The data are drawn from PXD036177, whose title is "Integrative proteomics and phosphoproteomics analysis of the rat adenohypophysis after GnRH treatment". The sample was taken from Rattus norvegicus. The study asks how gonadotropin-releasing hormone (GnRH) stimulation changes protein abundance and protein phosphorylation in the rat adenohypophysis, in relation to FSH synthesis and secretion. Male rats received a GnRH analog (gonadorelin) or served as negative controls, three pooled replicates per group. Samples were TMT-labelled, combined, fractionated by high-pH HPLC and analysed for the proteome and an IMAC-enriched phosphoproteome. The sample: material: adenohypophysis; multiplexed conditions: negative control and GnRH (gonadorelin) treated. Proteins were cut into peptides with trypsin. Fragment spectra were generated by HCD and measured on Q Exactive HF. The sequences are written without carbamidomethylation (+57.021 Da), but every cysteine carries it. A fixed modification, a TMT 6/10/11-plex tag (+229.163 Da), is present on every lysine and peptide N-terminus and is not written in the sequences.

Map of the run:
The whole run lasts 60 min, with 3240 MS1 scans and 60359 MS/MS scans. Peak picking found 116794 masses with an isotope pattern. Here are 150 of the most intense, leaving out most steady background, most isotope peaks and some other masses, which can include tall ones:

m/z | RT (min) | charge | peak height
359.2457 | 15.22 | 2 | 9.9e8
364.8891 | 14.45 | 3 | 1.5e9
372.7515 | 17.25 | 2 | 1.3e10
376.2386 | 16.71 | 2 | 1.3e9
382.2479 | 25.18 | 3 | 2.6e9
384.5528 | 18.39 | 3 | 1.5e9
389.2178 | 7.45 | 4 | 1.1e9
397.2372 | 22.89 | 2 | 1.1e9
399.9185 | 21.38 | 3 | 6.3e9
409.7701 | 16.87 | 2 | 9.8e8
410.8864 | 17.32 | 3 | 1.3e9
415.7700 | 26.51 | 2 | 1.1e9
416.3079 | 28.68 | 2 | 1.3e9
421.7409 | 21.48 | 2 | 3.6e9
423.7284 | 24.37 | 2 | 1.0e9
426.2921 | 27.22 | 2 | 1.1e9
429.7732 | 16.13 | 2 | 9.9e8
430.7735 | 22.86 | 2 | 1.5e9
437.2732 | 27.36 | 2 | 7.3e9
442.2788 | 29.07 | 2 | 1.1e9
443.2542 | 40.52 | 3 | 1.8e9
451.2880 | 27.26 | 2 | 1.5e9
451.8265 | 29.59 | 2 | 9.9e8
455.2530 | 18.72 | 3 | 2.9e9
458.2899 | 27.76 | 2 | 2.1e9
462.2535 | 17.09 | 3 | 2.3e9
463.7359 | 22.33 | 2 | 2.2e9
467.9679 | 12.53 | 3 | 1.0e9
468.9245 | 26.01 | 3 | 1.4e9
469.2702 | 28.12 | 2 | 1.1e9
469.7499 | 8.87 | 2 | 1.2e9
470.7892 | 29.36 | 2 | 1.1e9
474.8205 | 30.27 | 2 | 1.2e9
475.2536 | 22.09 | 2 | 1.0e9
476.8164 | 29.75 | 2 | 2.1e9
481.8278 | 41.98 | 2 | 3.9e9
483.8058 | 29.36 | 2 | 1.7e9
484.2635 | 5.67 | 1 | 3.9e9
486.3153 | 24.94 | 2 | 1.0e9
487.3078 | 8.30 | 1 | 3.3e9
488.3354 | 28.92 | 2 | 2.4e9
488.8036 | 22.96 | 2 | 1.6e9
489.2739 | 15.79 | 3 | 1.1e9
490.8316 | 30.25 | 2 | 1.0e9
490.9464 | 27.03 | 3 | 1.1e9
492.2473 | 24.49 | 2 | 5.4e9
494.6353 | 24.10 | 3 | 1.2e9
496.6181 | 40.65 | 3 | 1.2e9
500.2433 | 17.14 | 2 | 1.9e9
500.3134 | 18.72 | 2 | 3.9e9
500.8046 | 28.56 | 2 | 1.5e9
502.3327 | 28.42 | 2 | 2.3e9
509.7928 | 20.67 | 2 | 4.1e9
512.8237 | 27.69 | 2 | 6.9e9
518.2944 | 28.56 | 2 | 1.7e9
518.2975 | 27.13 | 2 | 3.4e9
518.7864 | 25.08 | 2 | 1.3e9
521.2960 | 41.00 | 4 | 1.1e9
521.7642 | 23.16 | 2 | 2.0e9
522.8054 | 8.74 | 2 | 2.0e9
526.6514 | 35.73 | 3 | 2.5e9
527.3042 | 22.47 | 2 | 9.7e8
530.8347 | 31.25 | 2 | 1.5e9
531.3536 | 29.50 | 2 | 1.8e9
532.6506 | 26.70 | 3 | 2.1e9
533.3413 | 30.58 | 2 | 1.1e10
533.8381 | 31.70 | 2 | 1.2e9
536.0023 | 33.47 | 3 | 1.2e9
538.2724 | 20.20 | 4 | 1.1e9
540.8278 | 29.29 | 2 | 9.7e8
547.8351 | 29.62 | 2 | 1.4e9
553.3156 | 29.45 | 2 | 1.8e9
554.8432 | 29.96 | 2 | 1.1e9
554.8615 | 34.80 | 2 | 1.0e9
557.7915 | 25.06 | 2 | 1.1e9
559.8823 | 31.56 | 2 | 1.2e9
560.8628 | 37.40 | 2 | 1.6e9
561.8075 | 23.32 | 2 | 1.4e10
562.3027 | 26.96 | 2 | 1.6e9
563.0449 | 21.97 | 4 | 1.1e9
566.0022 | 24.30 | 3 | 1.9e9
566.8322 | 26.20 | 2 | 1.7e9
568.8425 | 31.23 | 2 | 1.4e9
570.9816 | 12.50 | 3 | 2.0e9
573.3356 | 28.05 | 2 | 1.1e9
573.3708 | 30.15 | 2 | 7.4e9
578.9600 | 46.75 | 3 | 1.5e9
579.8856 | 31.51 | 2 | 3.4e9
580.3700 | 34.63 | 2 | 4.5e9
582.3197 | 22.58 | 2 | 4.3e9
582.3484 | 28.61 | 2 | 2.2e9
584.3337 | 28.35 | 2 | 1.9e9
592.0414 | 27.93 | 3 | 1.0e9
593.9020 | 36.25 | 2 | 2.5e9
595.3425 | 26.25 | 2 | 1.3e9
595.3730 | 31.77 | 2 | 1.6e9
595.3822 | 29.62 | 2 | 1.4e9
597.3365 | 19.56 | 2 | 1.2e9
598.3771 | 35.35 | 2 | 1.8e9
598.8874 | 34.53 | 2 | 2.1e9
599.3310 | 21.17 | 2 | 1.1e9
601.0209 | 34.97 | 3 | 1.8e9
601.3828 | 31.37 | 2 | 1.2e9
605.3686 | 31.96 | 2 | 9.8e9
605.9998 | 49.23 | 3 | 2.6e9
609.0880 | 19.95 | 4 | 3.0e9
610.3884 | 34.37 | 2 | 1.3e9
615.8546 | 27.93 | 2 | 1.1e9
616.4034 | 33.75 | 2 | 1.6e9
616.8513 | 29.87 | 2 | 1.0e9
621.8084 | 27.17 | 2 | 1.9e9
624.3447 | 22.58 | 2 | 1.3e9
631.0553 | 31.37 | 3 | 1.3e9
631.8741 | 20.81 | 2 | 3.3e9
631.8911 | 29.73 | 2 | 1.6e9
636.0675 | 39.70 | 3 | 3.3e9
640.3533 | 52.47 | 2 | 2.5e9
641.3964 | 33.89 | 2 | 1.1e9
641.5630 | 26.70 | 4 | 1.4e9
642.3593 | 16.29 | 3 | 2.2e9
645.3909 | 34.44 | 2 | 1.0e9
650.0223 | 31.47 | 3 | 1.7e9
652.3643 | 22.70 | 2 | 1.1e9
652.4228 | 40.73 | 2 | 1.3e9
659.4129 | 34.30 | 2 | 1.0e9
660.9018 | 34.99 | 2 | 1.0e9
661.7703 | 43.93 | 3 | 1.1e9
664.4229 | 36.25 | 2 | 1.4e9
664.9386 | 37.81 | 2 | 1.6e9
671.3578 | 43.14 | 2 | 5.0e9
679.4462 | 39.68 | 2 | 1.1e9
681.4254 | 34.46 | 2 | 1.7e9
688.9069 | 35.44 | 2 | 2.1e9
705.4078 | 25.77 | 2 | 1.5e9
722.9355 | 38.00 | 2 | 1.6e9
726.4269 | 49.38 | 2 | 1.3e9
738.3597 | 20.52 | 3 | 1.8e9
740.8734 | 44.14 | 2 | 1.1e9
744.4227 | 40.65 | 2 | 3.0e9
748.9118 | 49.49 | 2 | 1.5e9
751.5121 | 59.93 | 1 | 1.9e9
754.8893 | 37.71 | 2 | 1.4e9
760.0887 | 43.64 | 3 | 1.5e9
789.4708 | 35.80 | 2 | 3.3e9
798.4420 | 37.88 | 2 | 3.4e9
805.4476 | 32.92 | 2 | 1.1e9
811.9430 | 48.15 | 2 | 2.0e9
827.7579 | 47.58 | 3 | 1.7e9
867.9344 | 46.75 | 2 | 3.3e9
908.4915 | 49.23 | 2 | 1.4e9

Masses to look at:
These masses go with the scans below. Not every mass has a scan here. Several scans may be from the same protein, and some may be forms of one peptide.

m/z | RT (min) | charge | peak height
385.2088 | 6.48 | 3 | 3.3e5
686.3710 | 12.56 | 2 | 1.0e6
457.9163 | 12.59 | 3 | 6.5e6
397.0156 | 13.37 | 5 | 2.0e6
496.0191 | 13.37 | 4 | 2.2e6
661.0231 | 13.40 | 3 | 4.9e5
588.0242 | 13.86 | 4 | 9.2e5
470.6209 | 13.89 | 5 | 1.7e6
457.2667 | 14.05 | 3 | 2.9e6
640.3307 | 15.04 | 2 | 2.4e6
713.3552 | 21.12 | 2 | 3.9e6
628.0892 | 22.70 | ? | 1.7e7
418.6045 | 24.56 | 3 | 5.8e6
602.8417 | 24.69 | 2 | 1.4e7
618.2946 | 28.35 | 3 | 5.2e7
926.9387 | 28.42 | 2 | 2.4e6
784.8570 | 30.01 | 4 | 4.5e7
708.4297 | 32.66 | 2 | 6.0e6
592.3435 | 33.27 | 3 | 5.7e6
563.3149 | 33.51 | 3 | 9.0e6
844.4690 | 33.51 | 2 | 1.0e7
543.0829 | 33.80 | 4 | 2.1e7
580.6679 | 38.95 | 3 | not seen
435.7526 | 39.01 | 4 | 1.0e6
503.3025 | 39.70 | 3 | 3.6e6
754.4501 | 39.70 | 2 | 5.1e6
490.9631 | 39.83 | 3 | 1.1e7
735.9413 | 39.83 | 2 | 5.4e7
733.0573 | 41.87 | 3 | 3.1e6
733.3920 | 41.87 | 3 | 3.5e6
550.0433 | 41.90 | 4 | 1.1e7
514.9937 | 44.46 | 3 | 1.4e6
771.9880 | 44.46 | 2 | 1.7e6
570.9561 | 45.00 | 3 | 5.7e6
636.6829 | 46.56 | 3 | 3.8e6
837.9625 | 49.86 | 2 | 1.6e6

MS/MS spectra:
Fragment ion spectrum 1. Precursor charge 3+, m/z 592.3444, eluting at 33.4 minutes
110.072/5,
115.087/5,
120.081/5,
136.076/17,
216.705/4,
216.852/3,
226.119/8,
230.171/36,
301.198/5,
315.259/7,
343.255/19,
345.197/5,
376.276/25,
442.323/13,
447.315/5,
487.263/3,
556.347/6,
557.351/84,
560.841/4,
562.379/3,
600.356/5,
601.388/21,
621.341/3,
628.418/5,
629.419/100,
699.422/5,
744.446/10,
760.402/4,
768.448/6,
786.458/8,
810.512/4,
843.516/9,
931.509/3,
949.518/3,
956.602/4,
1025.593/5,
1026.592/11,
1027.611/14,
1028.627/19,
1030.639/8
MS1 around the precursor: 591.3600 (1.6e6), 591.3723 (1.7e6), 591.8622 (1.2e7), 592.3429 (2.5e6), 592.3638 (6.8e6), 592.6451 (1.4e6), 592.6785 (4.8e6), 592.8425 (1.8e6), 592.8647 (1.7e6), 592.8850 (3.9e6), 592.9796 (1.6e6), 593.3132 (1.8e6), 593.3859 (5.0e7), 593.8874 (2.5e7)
Interpreted peaks: {"376.276": "y1 +K", "601.388": "y3 +PQ", "301.198": "y3^2+", "600.356": "b3 +QEL", "699.422": "b4 +V", "786.458": "b5 +S", "949.518": "b6 +Y", "768.448": "b5-H2O", "931.509": "b6-H2O", "136.076": "imm(Y)", "230.171": "cleaved tag"}
What it could be:
#1 QELVSYPQPQK [near certain]
Protein: RNA binding motif protein 6 (Rbm6, A0A8I6A326)

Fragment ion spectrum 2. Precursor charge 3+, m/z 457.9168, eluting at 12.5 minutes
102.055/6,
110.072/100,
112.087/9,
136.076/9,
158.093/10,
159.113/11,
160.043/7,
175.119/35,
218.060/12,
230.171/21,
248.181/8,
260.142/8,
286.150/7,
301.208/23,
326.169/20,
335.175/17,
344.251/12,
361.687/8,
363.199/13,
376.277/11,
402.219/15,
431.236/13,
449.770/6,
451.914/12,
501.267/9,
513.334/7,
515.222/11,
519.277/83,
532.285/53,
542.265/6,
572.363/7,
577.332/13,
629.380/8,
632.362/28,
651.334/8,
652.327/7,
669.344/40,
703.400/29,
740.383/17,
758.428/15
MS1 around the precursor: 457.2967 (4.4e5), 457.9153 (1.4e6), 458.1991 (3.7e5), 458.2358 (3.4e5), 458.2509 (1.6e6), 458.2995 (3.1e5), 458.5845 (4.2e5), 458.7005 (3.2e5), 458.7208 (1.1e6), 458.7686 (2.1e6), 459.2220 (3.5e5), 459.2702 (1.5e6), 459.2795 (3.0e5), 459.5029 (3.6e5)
Interpreted peaks: {"175.119": "y1 +R", "431.236": "y3 +QQ", "532.285": "y4 +T", "669.344": "y5 +H", "335.175": "y5^2+", "740.383": "y6 +A", "301.208": "b1 +A", "519.277": "b2 +W(diox)", "632.362": "b3 +I", "703.400": "b4 +A", "158.093": "y1-NH3", "286.150": "y2-NH3", "651.334": "y5-H2O", "326.169": "y5-H2O^2+", "361.687": "y6-H2O^2+", "501.267": "b2-H2O", "451.914": "precursor-H2O^3+", "110.072": "imm(H)", "112.087": "imm(R-NH3)", "230.171": "cleaved tag"}
What it could be:
#1 AW(diox)IAHTQQR [very likely]
Protein: Reticulocalbin-3 (Rcn3, I6L9G5)

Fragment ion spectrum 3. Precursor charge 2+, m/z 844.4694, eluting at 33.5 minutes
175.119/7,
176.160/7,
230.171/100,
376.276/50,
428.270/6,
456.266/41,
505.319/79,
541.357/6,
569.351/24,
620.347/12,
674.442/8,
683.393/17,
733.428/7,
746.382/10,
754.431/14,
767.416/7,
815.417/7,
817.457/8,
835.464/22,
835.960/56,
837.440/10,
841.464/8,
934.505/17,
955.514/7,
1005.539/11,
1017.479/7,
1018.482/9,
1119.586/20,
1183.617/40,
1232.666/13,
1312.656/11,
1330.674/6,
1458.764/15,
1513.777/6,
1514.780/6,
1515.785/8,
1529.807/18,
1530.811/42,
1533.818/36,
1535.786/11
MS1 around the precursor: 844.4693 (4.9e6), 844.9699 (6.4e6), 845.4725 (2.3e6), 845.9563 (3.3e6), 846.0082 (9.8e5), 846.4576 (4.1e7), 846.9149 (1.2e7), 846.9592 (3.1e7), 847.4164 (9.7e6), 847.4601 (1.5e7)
Interpreted peaks: {"376.276": "y1 +K", "505.319": "y2 +E", "620.347": "y3 +D", "733.428": "y4 +L", "934.505": "y6 +SN", "1005.539": "y7 +A", "1119.586": "y8 +N", "1232.666": "y9 +I", "456.266": "b2 +PE", "569.351": "b3 +I", "683.393": "b4 +N", "754.431": "b5 +A", "841.464": "b6 +S", "955.514": "b7 +N", "1183.617": "b9 +LD", "1312.656": "b10 +E", "428.270": "a2", "541.357": "a3", "835.464": "precursor-H2O^2+", "835.960": "precursor-NH3^2+", "230.171": "cleaved tag"}
What it could be:
#1 PEINASNLDEK [near certain]
Protein: Isopentenyl-diphosphate Delta-isomerase 1 (Idi1, O35760)

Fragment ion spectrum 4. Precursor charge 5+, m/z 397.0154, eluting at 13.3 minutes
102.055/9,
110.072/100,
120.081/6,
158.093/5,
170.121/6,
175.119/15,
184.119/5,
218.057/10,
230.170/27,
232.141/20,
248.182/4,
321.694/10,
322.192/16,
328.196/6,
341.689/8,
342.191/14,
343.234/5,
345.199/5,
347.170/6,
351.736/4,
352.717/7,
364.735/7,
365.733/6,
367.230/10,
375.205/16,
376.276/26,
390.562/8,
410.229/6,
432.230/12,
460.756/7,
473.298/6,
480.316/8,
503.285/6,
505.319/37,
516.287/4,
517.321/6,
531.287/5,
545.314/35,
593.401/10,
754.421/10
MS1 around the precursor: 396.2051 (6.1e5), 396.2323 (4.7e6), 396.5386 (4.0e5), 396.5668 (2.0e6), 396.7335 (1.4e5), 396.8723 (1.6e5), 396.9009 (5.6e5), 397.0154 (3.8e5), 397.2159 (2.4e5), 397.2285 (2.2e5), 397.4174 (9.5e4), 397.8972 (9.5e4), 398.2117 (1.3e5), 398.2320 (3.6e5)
Interpreted peaks: {"175.119": "y1 +R", "232.141": "y2 +G", "347.170": "y3 +D", "352.717": "y4^2+ +K", "410.229": "y5^2+ +D", "460.756": "y6^2+ +T", "367.230": "b1 +H", "184.119": "b1^2+", "480.316": "b2 +L", "593.401": "b3 +L", "365.733": "b4^2+ +H", "531.287": "b7^2+ +ESD", "158.093": "y1-NH3", "473.298": "internal-DK", "102.055": "imm(E)", "110.072": "imm(H)", "230.170": "cleaved tag"}
What it could be:
#1 HLLHESDTDKDGR [near certain]
Protein: Reticulocalbin-3 (Rcn3, I6L9G5)

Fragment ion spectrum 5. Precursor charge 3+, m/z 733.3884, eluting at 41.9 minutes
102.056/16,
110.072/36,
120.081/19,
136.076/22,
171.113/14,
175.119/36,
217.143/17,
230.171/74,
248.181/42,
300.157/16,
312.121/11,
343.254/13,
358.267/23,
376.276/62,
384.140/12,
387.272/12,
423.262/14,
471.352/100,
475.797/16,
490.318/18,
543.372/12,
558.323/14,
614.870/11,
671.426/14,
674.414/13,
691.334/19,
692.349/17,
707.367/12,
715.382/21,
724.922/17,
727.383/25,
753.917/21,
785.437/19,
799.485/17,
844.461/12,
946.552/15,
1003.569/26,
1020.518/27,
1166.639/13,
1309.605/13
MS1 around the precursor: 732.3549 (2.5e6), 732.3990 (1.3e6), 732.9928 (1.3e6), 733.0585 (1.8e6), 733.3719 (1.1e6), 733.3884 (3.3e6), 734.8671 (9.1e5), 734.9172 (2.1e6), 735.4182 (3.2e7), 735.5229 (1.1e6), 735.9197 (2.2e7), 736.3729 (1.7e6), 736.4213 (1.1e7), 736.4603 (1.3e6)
Interpreted peaks: {"175.119": "y1 +R", "691.334": "y5", "423.262": "b3^2+ +EKE", "558.323": "b6^2+ +VGN", "614.870": "b7^2+ +L", "753.917": "b9^2+ +YD", "727.383": "precursor-NH3^3+", "102.056": "imm(E)", "110.072": "imm(H)", "120.081": "imm(F)", "136.076": "imm(Y)", "230.171": "cleaved tag"}
What it could be:
#1 EKEVGNLYDMFHTR with an M+1 precursor [toss-up]
Protein: Deoxynucleoside triphosphate triphosphohydrolase SAMHD1 (Samhd1, D3Z898), if the peptide is right

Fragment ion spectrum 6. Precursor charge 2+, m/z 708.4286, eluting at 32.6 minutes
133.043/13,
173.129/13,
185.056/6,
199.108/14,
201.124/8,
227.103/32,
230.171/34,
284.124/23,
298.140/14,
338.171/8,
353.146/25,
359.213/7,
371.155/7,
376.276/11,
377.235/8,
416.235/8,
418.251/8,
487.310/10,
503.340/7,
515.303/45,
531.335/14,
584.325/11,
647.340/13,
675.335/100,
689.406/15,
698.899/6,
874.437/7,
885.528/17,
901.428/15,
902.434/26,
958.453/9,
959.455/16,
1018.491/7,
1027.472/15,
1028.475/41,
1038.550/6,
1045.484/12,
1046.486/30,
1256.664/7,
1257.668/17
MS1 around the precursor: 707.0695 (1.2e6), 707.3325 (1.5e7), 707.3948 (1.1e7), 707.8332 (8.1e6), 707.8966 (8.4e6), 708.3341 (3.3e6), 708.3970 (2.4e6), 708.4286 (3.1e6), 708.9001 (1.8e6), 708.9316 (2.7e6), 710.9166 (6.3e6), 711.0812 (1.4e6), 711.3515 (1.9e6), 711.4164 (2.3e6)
Interpreted peaks: {"376.276": "y1 +K", "689.406": "y4 +PSE", "885.528": "y6 +PV", "418.251": "b2 +TS", "531.335": "b3 +I", "487.310": "y2-H2O", "503.340": "a3", "230.171": "cleaved tag"}
What it could be:
#1 TSIPVPSEK [very likely]
Protein: RNA binding motif protein 6 (Rbm6, A0A8I6A326)

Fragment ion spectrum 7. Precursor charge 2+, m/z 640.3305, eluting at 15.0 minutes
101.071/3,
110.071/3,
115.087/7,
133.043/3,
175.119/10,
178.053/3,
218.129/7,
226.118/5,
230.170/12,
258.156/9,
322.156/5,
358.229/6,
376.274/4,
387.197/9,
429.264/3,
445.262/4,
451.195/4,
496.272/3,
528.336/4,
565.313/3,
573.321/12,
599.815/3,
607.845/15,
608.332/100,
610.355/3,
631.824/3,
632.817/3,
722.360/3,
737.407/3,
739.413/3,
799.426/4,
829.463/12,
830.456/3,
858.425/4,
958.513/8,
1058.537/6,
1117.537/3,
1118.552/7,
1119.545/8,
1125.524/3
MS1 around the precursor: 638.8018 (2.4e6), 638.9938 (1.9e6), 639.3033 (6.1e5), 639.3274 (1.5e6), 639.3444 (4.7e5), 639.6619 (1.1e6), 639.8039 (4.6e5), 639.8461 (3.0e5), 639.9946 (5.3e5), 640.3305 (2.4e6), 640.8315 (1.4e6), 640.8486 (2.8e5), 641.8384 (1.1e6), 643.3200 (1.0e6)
Interpreted peaks: {"175.119": "y1 +R", "322.156": "y2 +M(ox)", "451.195": "y3 +E", "358.229": "b1 +Q", "429.264": "b2 +A", "528.336": "b3 +V", "829.463": "b6 +SVD", "958.513": "b7 +E", "258.156": "y2-CH4SO", "387.197": "y3-CH4SO", "608.332": "precursor-CH4SO^2+", "101.071": "imm(Q)", "230.170": "cleaved tag"}
What it could be:
#1 QAVSVDEM(ox)R [near certain]
Protein: Kinesin-like protein (rCG_33740, A6HED4)

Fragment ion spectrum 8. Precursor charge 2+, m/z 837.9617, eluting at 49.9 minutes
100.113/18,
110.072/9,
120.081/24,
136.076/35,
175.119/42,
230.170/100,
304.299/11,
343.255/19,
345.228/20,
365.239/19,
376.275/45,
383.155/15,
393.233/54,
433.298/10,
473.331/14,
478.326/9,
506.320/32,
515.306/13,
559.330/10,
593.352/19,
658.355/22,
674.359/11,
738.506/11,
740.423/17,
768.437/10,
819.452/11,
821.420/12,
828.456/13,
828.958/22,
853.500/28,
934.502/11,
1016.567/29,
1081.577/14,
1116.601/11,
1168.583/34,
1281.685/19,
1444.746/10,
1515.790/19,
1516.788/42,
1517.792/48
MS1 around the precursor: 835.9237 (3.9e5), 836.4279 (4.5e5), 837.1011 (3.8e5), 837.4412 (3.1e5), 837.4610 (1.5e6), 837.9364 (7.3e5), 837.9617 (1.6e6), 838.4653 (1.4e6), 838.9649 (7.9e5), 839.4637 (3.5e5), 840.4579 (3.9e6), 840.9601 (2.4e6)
Interpreted peaks: {"175.119": "y1 +R", "345.228": "y3 +GL", "658.355": "y6 +PSE", "821.420": "y7 +Y", "934.502": "y8 +L", "1081.577": "y9 +F", "1281.685": "y11 +LS", "393.233": "b1 +Y", "506.320": "b2 +L", "593.352": "b3 +S", "740.423": "b4 +F", "853.500": "b5 +L", "1016.567": "b6 +Y", "365.239": "a1", "478.326": "a2", "828.456": "precursor-H2O^2+", "828.958": "precursor-NH3^2+", "120.081": "imm(F)", "136.076": "imm(Y)", "230.170": "cleaved tag"}
What it could be:
#1 YLSFLYPSEGLR with an M+1 precursor [near certain]
Protein: Poly [ADP-ribose] polymerase (Parp4, A0A096MK99)

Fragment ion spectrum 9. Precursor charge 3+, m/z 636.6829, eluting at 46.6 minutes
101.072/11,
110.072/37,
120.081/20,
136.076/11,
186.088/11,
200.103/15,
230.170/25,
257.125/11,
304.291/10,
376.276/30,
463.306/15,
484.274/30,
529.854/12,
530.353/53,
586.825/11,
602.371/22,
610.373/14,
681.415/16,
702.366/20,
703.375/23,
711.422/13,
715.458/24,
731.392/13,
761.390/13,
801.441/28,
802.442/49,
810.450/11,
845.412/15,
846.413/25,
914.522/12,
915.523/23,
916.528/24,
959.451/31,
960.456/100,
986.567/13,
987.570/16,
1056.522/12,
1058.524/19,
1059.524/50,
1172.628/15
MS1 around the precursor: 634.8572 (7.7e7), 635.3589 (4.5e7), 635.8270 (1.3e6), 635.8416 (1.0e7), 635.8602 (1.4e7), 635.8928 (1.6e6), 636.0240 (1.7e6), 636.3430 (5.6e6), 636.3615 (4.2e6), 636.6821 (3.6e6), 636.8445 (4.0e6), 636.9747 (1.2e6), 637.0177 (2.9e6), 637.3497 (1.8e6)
Interpreted peaks: {"376.276": "y1 +K", "463.306": "y2 +S", "610.373": "y3 +F", "681.415": "y4 +A", "810.450": "y5 +E", "1056.522": "y7 +DM", "602.371": "b4", "715.458": "b5 +I", "484.274": "b7^2+ +HD", "110.072": "imm(H)", "120.081": "imm(F)", "230.170": "cleaved tag"}
What it could be:
#1 ISTAIHDMEAFSK [near certain]
Protein: Deoxynucleoside triphosphate triphosphohydrolase SAMHD1 (Samhd1, D3Z898)

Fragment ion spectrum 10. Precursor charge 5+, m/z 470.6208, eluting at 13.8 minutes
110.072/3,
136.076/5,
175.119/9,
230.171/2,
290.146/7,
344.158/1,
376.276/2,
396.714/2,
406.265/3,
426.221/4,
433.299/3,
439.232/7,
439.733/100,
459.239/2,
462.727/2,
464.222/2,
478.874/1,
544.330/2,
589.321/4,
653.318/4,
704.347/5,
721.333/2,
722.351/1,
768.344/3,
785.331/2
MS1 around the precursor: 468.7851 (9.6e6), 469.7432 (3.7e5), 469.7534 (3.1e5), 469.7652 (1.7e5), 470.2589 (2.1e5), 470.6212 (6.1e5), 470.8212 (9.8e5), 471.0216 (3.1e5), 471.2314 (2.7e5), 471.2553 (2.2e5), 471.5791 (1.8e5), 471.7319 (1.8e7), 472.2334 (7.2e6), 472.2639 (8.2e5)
Interpreted peaks: {"376.276": "y1 +K", "433.299": "y2 +G", "704.347": "y9^2+", "459.239": "b2 +ND", "544.330": "y3-NH3", "110.072": "imm(H)", "136.076": "imm(Y)", "230.171": "cleaved tag"}
What it could be:
#1 NDSGDHSDHMHYYQGK [very likely]
Protein: RNA binding motif protein 6 (Rbm6, A0A8I6A326)

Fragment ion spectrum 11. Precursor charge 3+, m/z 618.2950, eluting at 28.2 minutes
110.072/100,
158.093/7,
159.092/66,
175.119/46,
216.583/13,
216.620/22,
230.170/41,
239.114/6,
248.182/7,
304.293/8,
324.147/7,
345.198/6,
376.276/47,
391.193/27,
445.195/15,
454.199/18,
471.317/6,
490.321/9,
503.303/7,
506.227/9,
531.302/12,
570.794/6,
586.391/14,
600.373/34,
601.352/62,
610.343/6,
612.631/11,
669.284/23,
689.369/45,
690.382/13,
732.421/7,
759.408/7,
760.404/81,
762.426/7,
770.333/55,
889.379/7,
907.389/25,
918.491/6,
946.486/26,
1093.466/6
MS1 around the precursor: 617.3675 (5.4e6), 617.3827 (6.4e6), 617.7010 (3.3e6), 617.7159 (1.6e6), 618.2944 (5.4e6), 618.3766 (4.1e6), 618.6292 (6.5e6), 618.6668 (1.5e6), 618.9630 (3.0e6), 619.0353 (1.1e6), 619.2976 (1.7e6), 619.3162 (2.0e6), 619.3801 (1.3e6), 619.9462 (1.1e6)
Interpreted peaks: {"175.119": "y1 +R", "391.193": "y3 +TD", "506.227": "y4 +D", "669.284": "y5 +Y", "770.333": "y6 +T", "907.389": "y7 +H", "454.199": "y7^2+", "1093.466": "y8 +W", "345.198": "b1 +D", "531.302": "b3 +SV", "689.369": "b5 +SA", "760.404": "b6 +A", "946.486": "b7 +W", "158.093": "y1-NH3", "889.379": "y7-H2O", "445.195": "y7-H2O^2+", "503.303": "a3", "918.491": "a7", "239.114": "internal-HT", "324.147": "internal-WH", "110.072": "imm(H)", "159.092": "imm(W)", "230.170": "cleaved tag"}
What it could be:
#1 DSVSAAWHTYDTDR [near certain]
Protein: Reticulocalbin-3 (Rcn3, I6L9G5)

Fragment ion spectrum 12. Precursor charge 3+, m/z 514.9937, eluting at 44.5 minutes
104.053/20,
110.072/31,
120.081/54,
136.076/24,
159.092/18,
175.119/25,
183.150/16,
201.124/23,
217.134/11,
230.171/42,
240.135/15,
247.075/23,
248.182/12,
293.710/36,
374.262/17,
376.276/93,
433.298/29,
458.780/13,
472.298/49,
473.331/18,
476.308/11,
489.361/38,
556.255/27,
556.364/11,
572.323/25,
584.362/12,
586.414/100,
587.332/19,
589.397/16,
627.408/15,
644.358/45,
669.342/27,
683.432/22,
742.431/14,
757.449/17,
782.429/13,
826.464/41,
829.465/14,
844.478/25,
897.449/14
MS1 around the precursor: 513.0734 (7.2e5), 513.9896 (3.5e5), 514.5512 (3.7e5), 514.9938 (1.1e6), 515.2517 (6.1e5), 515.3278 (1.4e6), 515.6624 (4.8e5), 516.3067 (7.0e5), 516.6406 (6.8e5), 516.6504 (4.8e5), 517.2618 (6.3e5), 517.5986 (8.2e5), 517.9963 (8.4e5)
Interpreted peaks: {"376.276": "y1 +K", "489.361": "y2 +L", "586.414": "y3 +P", "293.710": "y3^2+", "587.332": "b4", "644.358": "b5 +G", "757.449": "b6 +L", "844.478": "b7 +S", "826.464": "b7-H2O", "230.171": "cleaved tag"}
What it could be:
#1 QSAAGLSLPLK [near certain]
Protein: Reticulophagy regulator 1 (Retreg1, Q5FVM3)

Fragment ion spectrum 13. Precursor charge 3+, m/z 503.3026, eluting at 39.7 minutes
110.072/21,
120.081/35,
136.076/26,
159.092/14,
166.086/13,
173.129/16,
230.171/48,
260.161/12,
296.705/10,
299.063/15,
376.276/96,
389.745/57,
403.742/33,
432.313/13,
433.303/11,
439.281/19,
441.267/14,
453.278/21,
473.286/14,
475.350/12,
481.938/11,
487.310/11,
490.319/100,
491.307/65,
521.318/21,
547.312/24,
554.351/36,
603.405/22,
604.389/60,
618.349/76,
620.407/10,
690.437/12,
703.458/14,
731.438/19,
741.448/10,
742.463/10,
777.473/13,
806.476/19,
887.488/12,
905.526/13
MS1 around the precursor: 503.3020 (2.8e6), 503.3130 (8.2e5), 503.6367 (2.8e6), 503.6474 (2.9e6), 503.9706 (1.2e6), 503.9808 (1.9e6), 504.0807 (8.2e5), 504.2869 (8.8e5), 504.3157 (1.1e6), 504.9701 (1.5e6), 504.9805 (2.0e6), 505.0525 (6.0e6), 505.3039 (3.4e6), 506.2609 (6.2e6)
Interpreted peaks: {"376.276": "y1 +K", "490.319": "y2 +N", "603.405": "y3 +L", "690.437": "y4 +S", "777.473": "y5 +S", "547.312": "b3 +M(ox)GL", "618.349": "b4 +A", "731.438": "b5 +L", "554.351": "b4-CH4SO", "887.488": "b7-H2O", "230.171": "cleaved tag"}
What it could be:
#1 M(ox)GLALSSLNK [near certain]
Protein: Small glutamine-rich tetratricopeptide repeat-containing protein alpha (Sgta, O70593)

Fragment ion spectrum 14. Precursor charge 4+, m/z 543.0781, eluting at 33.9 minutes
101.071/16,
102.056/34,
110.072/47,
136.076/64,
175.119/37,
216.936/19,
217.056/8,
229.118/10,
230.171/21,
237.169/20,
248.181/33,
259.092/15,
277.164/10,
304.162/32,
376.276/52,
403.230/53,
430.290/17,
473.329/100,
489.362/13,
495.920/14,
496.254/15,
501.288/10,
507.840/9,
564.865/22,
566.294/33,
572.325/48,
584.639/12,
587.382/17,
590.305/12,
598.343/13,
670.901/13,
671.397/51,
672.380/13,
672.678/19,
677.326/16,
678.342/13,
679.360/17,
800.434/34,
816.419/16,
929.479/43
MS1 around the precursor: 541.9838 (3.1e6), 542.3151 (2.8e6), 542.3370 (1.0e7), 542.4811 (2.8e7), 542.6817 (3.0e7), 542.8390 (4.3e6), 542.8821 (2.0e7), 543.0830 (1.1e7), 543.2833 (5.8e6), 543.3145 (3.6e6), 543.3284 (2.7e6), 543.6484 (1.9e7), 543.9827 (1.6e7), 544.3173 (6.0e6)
Interpreted peaks: {"376.276": "y1 +K", "489.362": "y2 +I", "507.840": "b5^2+", "564.865": "b6^2+ +N", "670.901": "b8^2+ +PD", "102.056": "imm(E)", "230.171": "cleaved tag"}
What it could be:
#1 KNVTLNPDPNEIK [very likely]
Protein: Isopentenyl-diphosphate Delta-isomerase 1 (Idi1, O35760)

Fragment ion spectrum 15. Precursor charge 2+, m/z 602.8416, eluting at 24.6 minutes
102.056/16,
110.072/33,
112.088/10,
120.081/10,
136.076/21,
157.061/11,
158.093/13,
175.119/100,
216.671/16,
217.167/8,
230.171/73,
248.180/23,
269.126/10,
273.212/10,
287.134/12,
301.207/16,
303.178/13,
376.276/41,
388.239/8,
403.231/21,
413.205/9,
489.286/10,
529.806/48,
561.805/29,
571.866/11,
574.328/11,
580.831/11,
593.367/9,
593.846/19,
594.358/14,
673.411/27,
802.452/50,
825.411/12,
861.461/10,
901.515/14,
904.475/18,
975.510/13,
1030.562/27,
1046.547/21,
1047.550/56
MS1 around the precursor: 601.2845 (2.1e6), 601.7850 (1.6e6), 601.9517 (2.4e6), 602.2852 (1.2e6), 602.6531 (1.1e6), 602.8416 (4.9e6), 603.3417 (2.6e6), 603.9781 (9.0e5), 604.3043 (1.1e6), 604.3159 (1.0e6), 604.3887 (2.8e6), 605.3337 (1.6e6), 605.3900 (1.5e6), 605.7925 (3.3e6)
Interpreted peaks: {"175.119": "y1 +R", "403.231": "y3 +VE", "904.475": "y8", "301.207": "b1 +A", "388.239": "b2 +S", "489.286": "b3 +T", "673.411": "b5 +LA", "802.452": "b6 +E", "901.515": "b7 +V", "1030.562": "b8 +E", "158.093": "y1-NH3", "287.134": "y2-NH3", "273.212": "a1", "102.056": "imm(E)", "112.088": "imm(R-NH3)", "230.171": "cleaved tag"}
What it could be:
#1 ASTLAEVER [near certain]
Protein: Small nuclear ribonucleoprotein polypeptide A' (Snrpa1, A0A8I6AMZ5)

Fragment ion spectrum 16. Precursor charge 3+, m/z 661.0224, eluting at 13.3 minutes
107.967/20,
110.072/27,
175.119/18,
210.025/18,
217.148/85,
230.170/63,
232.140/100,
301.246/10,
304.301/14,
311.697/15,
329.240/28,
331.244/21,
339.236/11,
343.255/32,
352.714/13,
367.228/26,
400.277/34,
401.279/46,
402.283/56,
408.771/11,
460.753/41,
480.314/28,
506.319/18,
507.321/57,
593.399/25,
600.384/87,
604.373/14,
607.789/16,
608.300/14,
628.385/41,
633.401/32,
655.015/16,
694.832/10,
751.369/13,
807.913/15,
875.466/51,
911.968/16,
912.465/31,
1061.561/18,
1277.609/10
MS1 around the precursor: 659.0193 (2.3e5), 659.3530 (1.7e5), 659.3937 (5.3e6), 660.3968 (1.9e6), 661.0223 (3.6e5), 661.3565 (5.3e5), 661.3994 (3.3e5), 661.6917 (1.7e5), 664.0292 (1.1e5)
The same neutral mass as scan 4, in a different charge state and at about the same time. Shared peaks include that scan's b1, b2, b3, y1, y2, y4^2+ and y6^2+.
Interpreted peaks: {"175.119": "y1 +R", "232.140": "y2 +G", "352.714": "y4^2+ +KD", "460.753": "y6^2+ +TD", "694.832": "y10^2+", "751.369": "y11^2+ +L", "807.913": "y12^2+ +L", "367.228": "b1 +H", "480.314": "b2 +L", "593.399": "b3 +L", "1061.561": "b7", "1277.609": "b9 +TD", "875.466": "b11^2+ +KD", "339.236": "a1", "655.015": "precursor-H2O^3+", "110.072": "imm(H)", "230.170": "cleaved tag"}
What it could be:
#1 HLLHESDTDKDGR [near certain]
Protein: Reticulocalbin-3 (Rcn3, I6L9G5)

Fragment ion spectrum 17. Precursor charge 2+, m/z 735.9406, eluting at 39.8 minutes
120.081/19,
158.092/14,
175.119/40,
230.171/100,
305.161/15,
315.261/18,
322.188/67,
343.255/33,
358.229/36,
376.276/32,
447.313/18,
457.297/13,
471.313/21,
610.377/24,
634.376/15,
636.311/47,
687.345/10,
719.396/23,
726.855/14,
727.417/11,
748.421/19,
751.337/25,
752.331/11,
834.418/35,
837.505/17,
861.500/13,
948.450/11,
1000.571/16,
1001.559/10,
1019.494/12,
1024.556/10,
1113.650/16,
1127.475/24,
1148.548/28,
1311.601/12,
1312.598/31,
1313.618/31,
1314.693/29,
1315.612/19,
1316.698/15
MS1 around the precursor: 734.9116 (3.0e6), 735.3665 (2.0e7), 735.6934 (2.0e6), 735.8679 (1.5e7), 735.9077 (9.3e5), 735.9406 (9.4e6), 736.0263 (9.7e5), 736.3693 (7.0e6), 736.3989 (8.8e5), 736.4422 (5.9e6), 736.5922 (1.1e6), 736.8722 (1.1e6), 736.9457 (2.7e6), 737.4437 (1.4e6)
Interpreted peaks: {"376.276": "y1 +K", "447.313": "y2 +A", "610.377": "y3 +Y", "837.505": "y5 +NI", "1000.571": "y6 +Y", "1113.650": "y7 +L", "358.229": "b1 +Q", "471.313": "b2 +L", "634.376": "b3 +Y", "748.421": "b4 +N", "861.500": "b5 +I", "230.171": "cleaved tag"}
What it could be:
#1 QLYNIYAK [near certain]
Protein: ATP-dependent Clp protease proteolytic subunit (Clpp, A6KQT9)

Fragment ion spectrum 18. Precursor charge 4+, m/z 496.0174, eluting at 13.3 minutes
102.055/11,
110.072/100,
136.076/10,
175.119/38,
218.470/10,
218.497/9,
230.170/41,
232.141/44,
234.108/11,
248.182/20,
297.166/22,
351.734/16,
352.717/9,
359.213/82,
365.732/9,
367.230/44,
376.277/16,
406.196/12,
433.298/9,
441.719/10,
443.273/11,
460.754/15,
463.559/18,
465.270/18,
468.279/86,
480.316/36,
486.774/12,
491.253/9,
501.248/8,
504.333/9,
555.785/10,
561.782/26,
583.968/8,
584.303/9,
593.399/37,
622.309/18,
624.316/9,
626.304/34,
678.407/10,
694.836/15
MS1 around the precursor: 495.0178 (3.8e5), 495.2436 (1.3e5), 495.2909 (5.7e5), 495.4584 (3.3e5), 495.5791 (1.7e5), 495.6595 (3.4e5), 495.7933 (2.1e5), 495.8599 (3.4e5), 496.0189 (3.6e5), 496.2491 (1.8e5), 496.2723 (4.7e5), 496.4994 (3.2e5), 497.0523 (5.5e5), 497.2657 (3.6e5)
Same neutral mass as scan 4, in a different charge state and at about the same time. The peaks in common include that scan's b1, b2, b3, b4^2+, y1, y2, y4^2+ and y6^2+.
Interpreted peaks: {"175.119": "y1 +R", "232.141": "y2 +G", "352.717": "y4^2+ +KD", "460.754": "y6^2+ +TD", "561.782": "y8^2+ +SD", "626.304": "y9^2+ +E", "694.836": "y10^2+ +H", "463.559": "y10^3+", "501.248": "y11^3+ +L", "367.230": "b1 +H", "480.316": "b2 +L", "593.399": "b3 +L", "365.732": "b4^2+ +H", "102.055": "imm(E)", "110.072": "imm(H)", "230.170": "cleaved tag"}
What it could be:
#1 HLLHESDTDKDGR [near certain]
Protein: Reticulocalbin-3 (Rcn3, I6L9G5)

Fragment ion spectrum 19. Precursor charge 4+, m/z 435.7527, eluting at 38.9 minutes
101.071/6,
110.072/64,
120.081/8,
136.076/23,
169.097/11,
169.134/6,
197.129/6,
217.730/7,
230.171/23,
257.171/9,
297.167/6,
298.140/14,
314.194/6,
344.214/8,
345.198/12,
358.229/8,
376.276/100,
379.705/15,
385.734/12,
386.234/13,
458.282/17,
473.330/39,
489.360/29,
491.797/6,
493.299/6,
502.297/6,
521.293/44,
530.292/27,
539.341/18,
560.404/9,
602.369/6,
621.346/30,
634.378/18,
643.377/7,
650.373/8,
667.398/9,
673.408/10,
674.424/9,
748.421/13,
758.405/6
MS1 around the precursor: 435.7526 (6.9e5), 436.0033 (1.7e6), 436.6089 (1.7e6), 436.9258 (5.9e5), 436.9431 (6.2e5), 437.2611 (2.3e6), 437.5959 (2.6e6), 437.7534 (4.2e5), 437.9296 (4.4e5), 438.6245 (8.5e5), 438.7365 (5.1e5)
Interpreted peaks: {"376.276": "y1 +K", "257.171": "y2^2+ +H", "314.194": "y3^2+ +N", "491.797": "y6^2+ +ILE", "345.198": "b1 +D", "458.282": "b2 +L", "621.346": "b3 +Y", "758.405": "b4 +H", "379.705": "b4^2+", "110.072": "imm(H)", "136.076": "imm(Y)", "230.171": "cleaved tag"}
What it could be:
#1 DLYHILENHK [near certain]
Protein: SIX homeobox 3 (Six3, A0ABK0LYU8)

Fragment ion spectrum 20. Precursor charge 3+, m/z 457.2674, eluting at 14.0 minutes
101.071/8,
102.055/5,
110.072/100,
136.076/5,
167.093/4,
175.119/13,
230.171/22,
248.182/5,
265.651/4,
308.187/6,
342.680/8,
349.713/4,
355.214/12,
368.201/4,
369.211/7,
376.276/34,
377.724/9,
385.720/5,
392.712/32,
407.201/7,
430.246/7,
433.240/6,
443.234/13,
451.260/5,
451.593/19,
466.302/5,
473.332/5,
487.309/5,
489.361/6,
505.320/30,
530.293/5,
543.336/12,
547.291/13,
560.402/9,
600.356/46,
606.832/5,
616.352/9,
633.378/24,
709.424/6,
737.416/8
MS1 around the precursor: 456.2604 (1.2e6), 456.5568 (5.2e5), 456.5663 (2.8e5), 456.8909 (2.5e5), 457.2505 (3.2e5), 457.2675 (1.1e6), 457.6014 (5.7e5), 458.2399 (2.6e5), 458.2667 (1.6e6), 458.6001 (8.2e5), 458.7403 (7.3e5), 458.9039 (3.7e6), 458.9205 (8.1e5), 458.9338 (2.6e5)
Interpreted peaks: {"376.276": "y1 +K", "505.320": "y2 +E", "633.378": "y3 +Q", "385.720": "y4^2+ +H", "430.246": "b2 +EA", "543.336": "b3 +L", "600.356": "b4 +G", "737.416": "b5 +H", "369.211": "b5^2+", "433.240": "b6^2+ +Q", "487.309": "y2-H2O", "616.352": "y3-NH3", "308.187": "y3-H2O^2+", "709.424": "a5", "451.260": "precursor-H2O^3+", "451.593": "precursor-NH3^3+", "101.071": "imm(Q)", "102.055": "imm(E)", "110.072": "imm(H)", "230.171": "cleaved tag"}
What it could be:
#1 EALGHQEK [near certain]
Protein: mRNA export factor GLE1 (Gle1, Q4KLN4)

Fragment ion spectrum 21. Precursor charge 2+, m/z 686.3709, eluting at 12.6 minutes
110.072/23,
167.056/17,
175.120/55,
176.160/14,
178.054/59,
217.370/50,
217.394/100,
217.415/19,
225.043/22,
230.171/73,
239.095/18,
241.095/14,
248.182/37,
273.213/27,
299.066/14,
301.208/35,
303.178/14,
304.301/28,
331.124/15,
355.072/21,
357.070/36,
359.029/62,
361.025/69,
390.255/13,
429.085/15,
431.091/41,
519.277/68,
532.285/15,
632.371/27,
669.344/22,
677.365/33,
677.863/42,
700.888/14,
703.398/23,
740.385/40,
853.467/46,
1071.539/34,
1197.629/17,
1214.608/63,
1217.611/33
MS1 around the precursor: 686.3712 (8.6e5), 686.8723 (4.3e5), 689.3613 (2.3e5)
Same neutral mass as scan 2, in a different charge state and at about the same time. Shared peaks include that scan's b1, b2, b4, y1, y4, y5 and y6.
Interpreted peaks: {"175.120": "y1 +R", "303.178": "y2 +Q", "532.285": "y4 +TQ", "669.344": "y5 +H", "740.385": "y6 +A", "853.467": "y7 +I", "1071.539": "y8 +W(diox)", "301.208": "b1 +A", "519.277": "b2 +W(diox)", "703.398": "b4 +IA", "1197.629": "b8", "273.213": "a1", "677.365": "precursor-H2O^2+", "677.863": "precursor-NH3^2+", "110.072": "imm(H)", "230.171": "cleaved tag"}
What it could be:
#1 AW(diox)IAHTQQR [very likely]
Protein: Reticulocalbin-3 (Rcn3, I6L9G5)

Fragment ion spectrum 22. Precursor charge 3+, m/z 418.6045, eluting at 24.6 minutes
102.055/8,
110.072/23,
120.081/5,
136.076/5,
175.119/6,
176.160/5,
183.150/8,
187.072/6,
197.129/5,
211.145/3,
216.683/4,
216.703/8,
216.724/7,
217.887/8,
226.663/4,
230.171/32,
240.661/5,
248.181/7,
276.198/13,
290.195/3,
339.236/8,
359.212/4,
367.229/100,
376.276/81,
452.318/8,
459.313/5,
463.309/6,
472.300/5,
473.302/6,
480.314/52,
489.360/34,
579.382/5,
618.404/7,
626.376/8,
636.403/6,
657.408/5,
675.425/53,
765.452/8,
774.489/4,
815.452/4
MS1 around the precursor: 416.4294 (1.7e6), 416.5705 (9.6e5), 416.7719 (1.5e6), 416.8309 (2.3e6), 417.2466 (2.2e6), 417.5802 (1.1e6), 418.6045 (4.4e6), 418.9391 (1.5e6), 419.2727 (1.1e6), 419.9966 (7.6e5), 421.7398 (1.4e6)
Interpreted peaks: {"376.276": "y1 +K", "489.360": "y2 +I", "618.404": "y3 +E", "675.425": "y4 +G", "774.489": "y5 +V", "367.229": "b1 +H", "480.314": "b2 +I", "240.661": "b2^2+", "579.382": "b3 +V", "290.195": "b3^2+", "636.403": "b4 +G", "765.452": "b5 +E", "657.408": "y4-H2O", "339.236": "a1", "452.318": "a2", "187.072": "internal-GE", "102.055": "imm(E)", "110.072": "imm(H)", "230.171": "cleaved tag"}
What it could be:
#1 HIVGEIK [near certain]
Protein: Poly [ADP-ribose] polymerase (Parp4, A0A096MK99)

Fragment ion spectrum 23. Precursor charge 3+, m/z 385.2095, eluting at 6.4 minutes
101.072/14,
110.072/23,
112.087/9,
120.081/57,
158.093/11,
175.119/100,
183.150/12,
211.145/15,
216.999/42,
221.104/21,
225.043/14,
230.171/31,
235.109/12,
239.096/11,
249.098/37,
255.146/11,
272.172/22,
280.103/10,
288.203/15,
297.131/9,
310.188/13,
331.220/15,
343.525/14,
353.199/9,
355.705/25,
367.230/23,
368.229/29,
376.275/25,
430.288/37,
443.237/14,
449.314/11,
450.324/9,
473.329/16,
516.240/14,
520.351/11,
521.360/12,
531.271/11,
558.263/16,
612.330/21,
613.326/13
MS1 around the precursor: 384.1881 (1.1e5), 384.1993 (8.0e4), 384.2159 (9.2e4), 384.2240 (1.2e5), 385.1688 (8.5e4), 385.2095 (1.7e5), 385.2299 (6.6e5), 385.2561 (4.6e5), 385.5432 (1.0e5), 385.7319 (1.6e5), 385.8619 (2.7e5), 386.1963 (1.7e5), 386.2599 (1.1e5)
Interpreted peaks: {"175.119": "y1 +R", "272.172": "y2 +P", "531.271": "y4 +CV", "367.230": "b1 +H", "158.093": "y1-NH3", "255.146": "y2-NH3", "101.072": "imm(Q)", "110.072": "imm(H)", "112.087": "imm(R-NH3)", "230.171": "cleaved tag"}
What it could be:
#1 HQQCVPR [near certain]
Protein: DNA topoisomerase II binding protein 1 (Topbp1, A0A8I6GM39)

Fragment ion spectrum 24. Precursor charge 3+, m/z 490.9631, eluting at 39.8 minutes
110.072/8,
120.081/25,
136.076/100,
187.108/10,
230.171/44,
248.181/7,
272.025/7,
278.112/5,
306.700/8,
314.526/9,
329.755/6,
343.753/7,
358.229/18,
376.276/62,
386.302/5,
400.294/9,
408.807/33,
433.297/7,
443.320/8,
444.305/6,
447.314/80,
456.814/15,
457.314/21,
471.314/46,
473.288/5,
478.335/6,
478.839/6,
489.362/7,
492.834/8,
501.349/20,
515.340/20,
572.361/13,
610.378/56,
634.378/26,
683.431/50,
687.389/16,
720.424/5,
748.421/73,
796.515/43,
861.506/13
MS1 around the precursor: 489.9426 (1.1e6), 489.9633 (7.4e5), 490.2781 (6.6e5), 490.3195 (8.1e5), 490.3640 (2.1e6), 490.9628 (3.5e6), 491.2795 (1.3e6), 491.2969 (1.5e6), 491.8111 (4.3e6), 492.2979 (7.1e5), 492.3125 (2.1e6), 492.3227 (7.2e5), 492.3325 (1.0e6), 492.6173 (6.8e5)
Same neutral mass as scan 17, in a different charge state and at about the same time. The peaks in common include scan 17's b1, b2, b3, b4, b5, y1, y2 and y3.
Interpreted peaks: {"376.276": "y1 +K", "447.314": "y2 +A", "610.378": "y3 +Y", "358.229": "b1 +Q", "471.314": "b2 +L", "634.378": "b3 +Y", "748.421": "b4 +N", "861.506": "b5 +I", "443.320": "a2", "720.424": "a4", "278.112": "internal-YN", "136.076": "imm(Y)", "230.171": "cleaved tag"}
What it could be:
#1 QLYNIYAK [near certain]
Protein: ATP-dependent Clp protease proteolytic subunit (Clpp, A6KQT9)

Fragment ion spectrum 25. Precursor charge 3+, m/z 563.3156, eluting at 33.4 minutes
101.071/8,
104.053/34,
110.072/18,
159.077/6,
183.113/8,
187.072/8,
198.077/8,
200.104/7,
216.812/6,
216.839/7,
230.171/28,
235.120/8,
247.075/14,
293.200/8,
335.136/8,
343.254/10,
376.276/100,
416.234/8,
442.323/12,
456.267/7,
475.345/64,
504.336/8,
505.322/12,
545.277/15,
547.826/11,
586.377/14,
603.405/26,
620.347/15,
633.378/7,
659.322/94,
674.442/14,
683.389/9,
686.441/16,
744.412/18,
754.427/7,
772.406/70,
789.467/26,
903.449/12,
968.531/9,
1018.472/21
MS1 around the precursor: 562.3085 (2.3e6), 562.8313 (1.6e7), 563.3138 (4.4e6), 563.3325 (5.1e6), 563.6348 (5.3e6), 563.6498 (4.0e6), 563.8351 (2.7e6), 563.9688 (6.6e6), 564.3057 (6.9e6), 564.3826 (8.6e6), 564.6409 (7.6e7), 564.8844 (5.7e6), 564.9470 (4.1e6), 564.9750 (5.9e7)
Same neutral mass as scan 3, at another charge and at about the same time. Shared peaks include scan 3's b2, b4, b5, y1, y2 and y3.
Interpreted peaks: {"376.276": "y1 +K", "505.322": "y2 +E", "620.347": "y3 +D", "456.267": "b2 +PE", "683.389": "b4 +IN", "754.427": "b5 +A", "230.171": "cleaved tag"}
What it could be:
#1 PEINASNLDEK [near certain]
Protein: Isopentenyl-diphosphate Delta-isomerase 1 (Idi1, O35760)

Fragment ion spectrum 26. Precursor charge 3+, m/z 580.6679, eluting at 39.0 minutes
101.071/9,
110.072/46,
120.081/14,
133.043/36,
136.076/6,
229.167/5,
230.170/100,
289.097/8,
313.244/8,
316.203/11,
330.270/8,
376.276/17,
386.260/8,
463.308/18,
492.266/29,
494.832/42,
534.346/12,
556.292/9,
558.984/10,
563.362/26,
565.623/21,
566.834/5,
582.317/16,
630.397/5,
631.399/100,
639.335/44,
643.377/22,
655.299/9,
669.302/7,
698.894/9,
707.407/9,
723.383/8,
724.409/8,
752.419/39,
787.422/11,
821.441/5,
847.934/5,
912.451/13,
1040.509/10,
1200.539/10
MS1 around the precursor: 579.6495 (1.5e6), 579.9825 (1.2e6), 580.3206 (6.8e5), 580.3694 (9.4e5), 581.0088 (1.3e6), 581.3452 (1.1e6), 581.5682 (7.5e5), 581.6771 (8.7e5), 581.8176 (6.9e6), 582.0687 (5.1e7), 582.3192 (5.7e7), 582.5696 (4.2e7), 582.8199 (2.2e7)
Interpreted peaks: {"376.276": "y1 +K", "110.072": "imm(H)", "136.076": "imm(Y)", "230.170": "cleaved tag"}
What it could be:
#1 DLYHILENHK [toss-up]
#2 TDSPKSMASK with an M+1 precursor [long shot]
Protein: SIX homeobox 3 (Six3, A0ABK0LYU8), if the peptide is right

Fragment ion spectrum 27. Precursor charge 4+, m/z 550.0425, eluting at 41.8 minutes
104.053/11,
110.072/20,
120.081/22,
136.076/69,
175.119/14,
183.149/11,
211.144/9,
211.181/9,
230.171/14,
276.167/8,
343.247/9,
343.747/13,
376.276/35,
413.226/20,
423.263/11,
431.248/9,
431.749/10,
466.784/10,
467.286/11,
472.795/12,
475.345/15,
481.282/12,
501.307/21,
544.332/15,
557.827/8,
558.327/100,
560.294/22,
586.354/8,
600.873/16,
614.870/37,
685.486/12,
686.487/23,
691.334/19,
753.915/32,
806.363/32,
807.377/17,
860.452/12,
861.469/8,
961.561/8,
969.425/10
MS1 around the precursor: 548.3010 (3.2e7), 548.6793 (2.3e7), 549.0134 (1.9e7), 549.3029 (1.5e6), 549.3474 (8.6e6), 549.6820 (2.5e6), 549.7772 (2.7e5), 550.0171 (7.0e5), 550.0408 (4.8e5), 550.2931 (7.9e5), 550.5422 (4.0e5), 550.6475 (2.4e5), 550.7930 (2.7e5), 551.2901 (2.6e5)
Interpreted peaks: {"175.119": "y1 +R", "276.167": "y2 +T", "413.226": "y3 +H", "560.294": "y4 +F", "691.334": "y5 +M", "806.363": "y6 +D", "969.425": "y7 +Y", "423.263": "b3^2+ +EKE", "472.795": "b4^2+ +V", "501.307": "b5^2+ +G", "558.327": "b6^2+ +N", "614.870": "b7^2+ +L", "753.915": "b9^2+ +YD", "104.053": "imm(M)", "110.072": "imm(H)", "120.081": "imm(F)", "136.076": "imm(Y)", "230.171": "cleaved tag"}
What it could be:
#1 EKEVGNLYDMFHTR [near certain]
Protein: Deoxynucleoside triphosphate triphosphohydrolase SAMHD1 (Samhd1, D3Z898)

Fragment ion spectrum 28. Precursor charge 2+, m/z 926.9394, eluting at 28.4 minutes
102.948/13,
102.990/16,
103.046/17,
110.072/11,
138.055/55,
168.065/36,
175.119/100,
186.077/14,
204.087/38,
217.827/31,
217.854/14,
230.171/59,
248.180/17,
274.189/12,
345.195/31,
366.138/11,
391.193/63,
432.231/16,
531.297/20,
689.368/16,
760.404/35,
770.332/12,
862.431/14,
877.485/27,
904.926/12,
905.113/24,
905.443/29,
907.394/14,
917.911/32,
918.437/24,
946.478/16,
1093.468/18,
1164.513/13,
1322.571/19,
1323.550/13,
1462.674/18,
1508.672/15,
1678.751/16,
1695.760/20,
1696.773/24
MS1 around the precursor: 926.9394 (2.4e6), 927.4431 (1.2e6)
Same neutral mass as scan 11, at another charge and at about the same time. The peaks in common include that scan's b5, b6, b7, y1, y3, y6, y7 and y8.
Interpreted peaks: {"175.119": "y1 +R", "391.193": "y3 +TD", "770.332": "y6 +TYD", "907.394": "y7 +H", "1093.468": "y8 +W", "1164.513": "y9 +A", "1322.571": "y11 +SA", "1508.672": "y13 +SV", "345.195": "b1 +D", "432.231": "b2 +S", "531.297": "b3 +V", "689.368": "b5 +SA", "760.404": "b6 +A", "946.478": "b7 +W", "1462.674": "b11", "1678.751": "b13 +TD", "918.437": "precursor-NH3^2+", "110.072": "imm(H)", "230.171": "cleaved tag"}
What it could be:
#1 DSVSAAWHTYDTDR [near certain]
Protein: Reticulocalbin-3 (Rcn3, I6L9G5)

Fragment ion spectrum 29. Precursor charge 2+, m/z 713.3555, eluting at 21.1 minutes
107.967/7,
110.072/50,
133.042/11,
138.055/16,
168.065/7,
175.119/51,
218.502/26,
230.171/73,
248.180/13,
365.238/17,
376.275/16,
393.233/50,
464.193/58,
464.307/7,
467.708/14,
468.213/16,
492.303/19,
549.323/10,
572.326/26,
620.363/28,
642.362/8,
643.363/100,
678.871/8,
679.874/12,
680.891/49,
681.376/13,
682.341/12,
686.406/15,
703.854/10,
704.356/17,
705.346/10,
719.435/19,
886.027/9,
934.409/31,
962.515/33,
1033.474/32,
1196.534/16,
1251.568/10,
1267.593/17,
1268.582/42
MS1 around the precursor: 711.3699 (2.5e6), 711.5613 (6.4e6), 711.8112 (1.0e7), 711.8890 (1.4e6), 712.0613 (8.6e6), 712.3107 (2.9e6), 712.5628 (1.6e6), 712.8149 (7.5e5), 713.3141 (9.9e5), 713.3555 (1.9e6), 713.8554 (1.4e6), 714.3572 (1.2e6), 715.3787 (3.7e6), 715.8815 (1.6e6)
Interpreted peaks: {"175.119": "y1 +R", "464.193": "y3 +CE", "934.409": "y8", "467.708": "y8^2+", "1033.474": "y9 +V", "393.233": "b1 +Y", "492.303": "b2 +V", "549.323": "b3 +G", "620.363": "b4 +A", "719.435": "b5 +V", "962.515": "b7 +QD", "365.238": "a1", "464.307": "a2", "704.356": "precursor-H2O^2+", "133.042": "imm(C(cam))", "230.171": "cleaved tag"}
What it could be:
#1 YVGAVQDCER [near certain]
Protein: Small glutamine-rich tetratricopeptide repeat-containing protein alpha (Sgta, O70593)

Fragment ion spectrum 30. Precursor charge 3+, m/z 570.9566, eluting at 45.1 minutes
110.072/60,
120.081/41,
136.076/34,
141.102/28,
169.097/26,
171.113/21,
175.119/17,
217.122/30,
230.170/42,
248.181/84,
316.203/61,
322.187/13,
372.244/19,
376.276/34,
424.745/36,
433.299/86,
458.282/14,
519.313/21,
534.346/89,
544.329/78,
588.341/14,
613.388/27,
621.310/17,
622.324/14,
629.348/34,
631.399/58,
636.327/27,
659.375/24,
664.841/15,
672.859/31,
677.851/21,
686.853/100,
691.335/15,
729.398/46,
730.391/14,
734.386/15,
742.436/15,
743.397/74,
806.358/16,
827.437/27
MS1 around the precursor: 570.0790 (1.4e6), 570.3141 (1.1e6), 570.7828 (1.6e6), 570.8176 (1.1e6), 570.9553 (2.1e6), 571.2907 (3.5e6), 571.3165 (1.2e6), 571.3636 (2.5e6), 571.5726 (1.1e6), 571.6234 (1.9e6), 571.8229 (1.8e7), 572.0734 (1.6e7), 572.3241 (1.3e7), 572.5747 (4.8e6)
Relative to scan 27, this peptide measures about 486.29 Da lighter. The peaks in common include that scan's y1, y5 and y6.
Interpreted peaks: {"175.119": "y1 +R", "691.335": "y5", "806.358": "y6 +D", "458.282": "b2 +EV", "629.348": "b4 +GN", "742.436": "b5 +L", "110.072": "imm(H)", "120.081": "imm(F)", "136.076": "imm(Y)", "230.170": "cleaved tag"}
What it could be:
#1 EVGNLYDMFHTR [near certain]
Protein: Deoxynucleoside triphosphate triphosphohydrolase SAMHD1 (Samhd1, D3Z898)

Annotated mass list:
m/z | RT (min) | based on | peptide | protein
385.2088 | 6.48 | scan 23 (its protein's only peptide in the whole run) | HQQCVPR | Topbp1 (rests on one peptide)
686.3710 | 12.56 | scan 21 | AW(diox)IAHTQQR | Rcn3
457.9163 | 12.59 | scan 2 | AW(diox)IAHTQQR | Rcn3
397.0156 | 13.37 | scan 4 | HLLHESDTDKDGR | Rcn3
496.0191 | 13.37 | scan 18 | HLLHESDTDKDGR | Rcn3
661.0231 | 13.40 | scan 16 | HLLHESDTDKDGR | Rcn3
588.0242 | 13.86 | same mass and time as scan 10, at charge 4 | NDSGDHSDHMHYYQGK | Rbm6
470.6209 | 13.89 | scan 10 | NDSGDHSDHMHYYQGK | Rbm6
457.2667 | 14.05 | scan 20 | EALGHQEK | Gle1
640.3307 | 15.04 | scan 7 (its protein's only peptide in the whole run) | QAVSVDEM(ox)R | Kinesin-like protein (A6HED4) (rests on one peptide)
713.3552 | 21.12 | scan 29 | YVGAVQDCER | Sgta
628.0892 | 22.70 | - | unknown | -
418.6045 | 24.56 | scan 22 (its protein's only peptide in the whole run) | HIVGEIK | Parp4 (rests on one peptide)
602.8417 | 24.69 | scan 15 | ASTLAEVER | Snrpa1
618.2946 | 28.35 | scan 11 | DSVSAAWHTYDTDR | Rcn3
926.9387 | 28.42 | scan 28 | DSVSAAWHTYDTDR | Rcn3
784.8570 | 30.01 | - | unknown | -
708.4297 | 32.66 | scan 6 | TSIPVPSEK | Rbm6
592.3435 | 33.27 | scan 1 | QELVSYPQPQK | Rbm6
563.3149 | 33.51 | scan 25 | PEINASNLDEK | Idi1
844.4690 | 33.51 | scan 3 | PEINASNLDEK | Idi1
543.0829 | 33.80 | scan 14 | KNVTLNPDPNEIK | Idi1
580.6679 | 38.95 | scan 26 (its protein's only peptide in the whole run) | DLYHILENHK (uncertain) | Six3, if the peptide is right (rests on one peptide)
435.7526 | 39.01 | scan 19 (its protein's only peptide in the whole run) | DLYHILENHK | Six3 (rests on one peptide)
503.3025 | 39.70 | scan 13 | M(ox)GLALSSLNK | Sgta
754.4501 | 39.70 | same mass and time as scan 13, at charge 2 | M(ox)GLALSSLNK | Sgta
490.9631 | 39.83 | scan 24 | QLYNIYAK | Clpp
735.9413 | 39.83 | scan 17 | QLYNIYAK | Clpp
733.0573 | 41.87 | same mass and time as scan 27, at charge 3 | EKEVGNLYDMFHTR | Samhd1
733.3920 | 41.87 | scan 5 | EKEVGNLYDMFHTR with an M+1 precursor (uncertain) | Samhd1, if the peptide is right
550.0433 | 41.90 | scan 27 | EKEVGNLYDMFHTR | Samhd1
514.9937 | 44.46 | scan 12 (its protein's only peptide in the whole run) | QSAAGLSLPLK | Retreg1 (rests on one peptide)
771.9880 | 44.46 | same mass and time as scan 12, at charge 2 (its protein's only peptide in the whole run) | QSAAGLSLPLK | Retreg1 (rests on one peptide)
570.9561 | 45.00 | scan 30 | EVGNLYDMFHTR | Samhd1
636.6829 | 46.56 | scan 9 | ISTAIHDMEAFSK | Samhd1
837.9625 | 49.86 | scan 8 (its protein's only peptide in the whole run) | YLSFLYPSEGLR with an M+1 precursor | Parp4 (rests on one peptide)

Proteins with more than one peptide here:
- Scans 1, 6 and 10: 3 peptides of RNA binding motif protein 6 (Rbm6, A0A8I6A326). These scans cover residues 569-588 and 742-757 of its 1120 residues.
- Scans 2, 4, 11, 16, 18, 21 and 28: 3 peptides of Reticulocalbin-3 (Rcn3, I6L9G5). These scans cover residues 104-112, 116-129 and 284-296 of its 328 residues.
- Scans 3, 14 and 25: 2 peptides of Isopentenyl-diphosphate Delta-isomerase 1 (Idi1, O35760). These scans cover residues 2-12 and 157-169 of its 227 residues.
- Scans 8 and 22: 2 peptides of Poly [ADP-ribose] polymerase (Parp4, A0A096MK99). These scans cover residues 687-693 and 968-979 of its 1819 residues.
- Scans 9, 27 and 30: 3 peptides of Deoxynucleoside triphosphate triphosphohydrolase SAMHD1 (Samhd1, D3Z898). These scans cover residues 358-371 and 414-426 of its 620 residues. Scan 5 may belong here too.
- Scans 13 and 29: 2 peptides of Small glutamine-rich tetratricopeptide repeat-containing protein alpha (Sgta, O70593). These scans cover residues 141-150 and 165-174 of its 314 residues.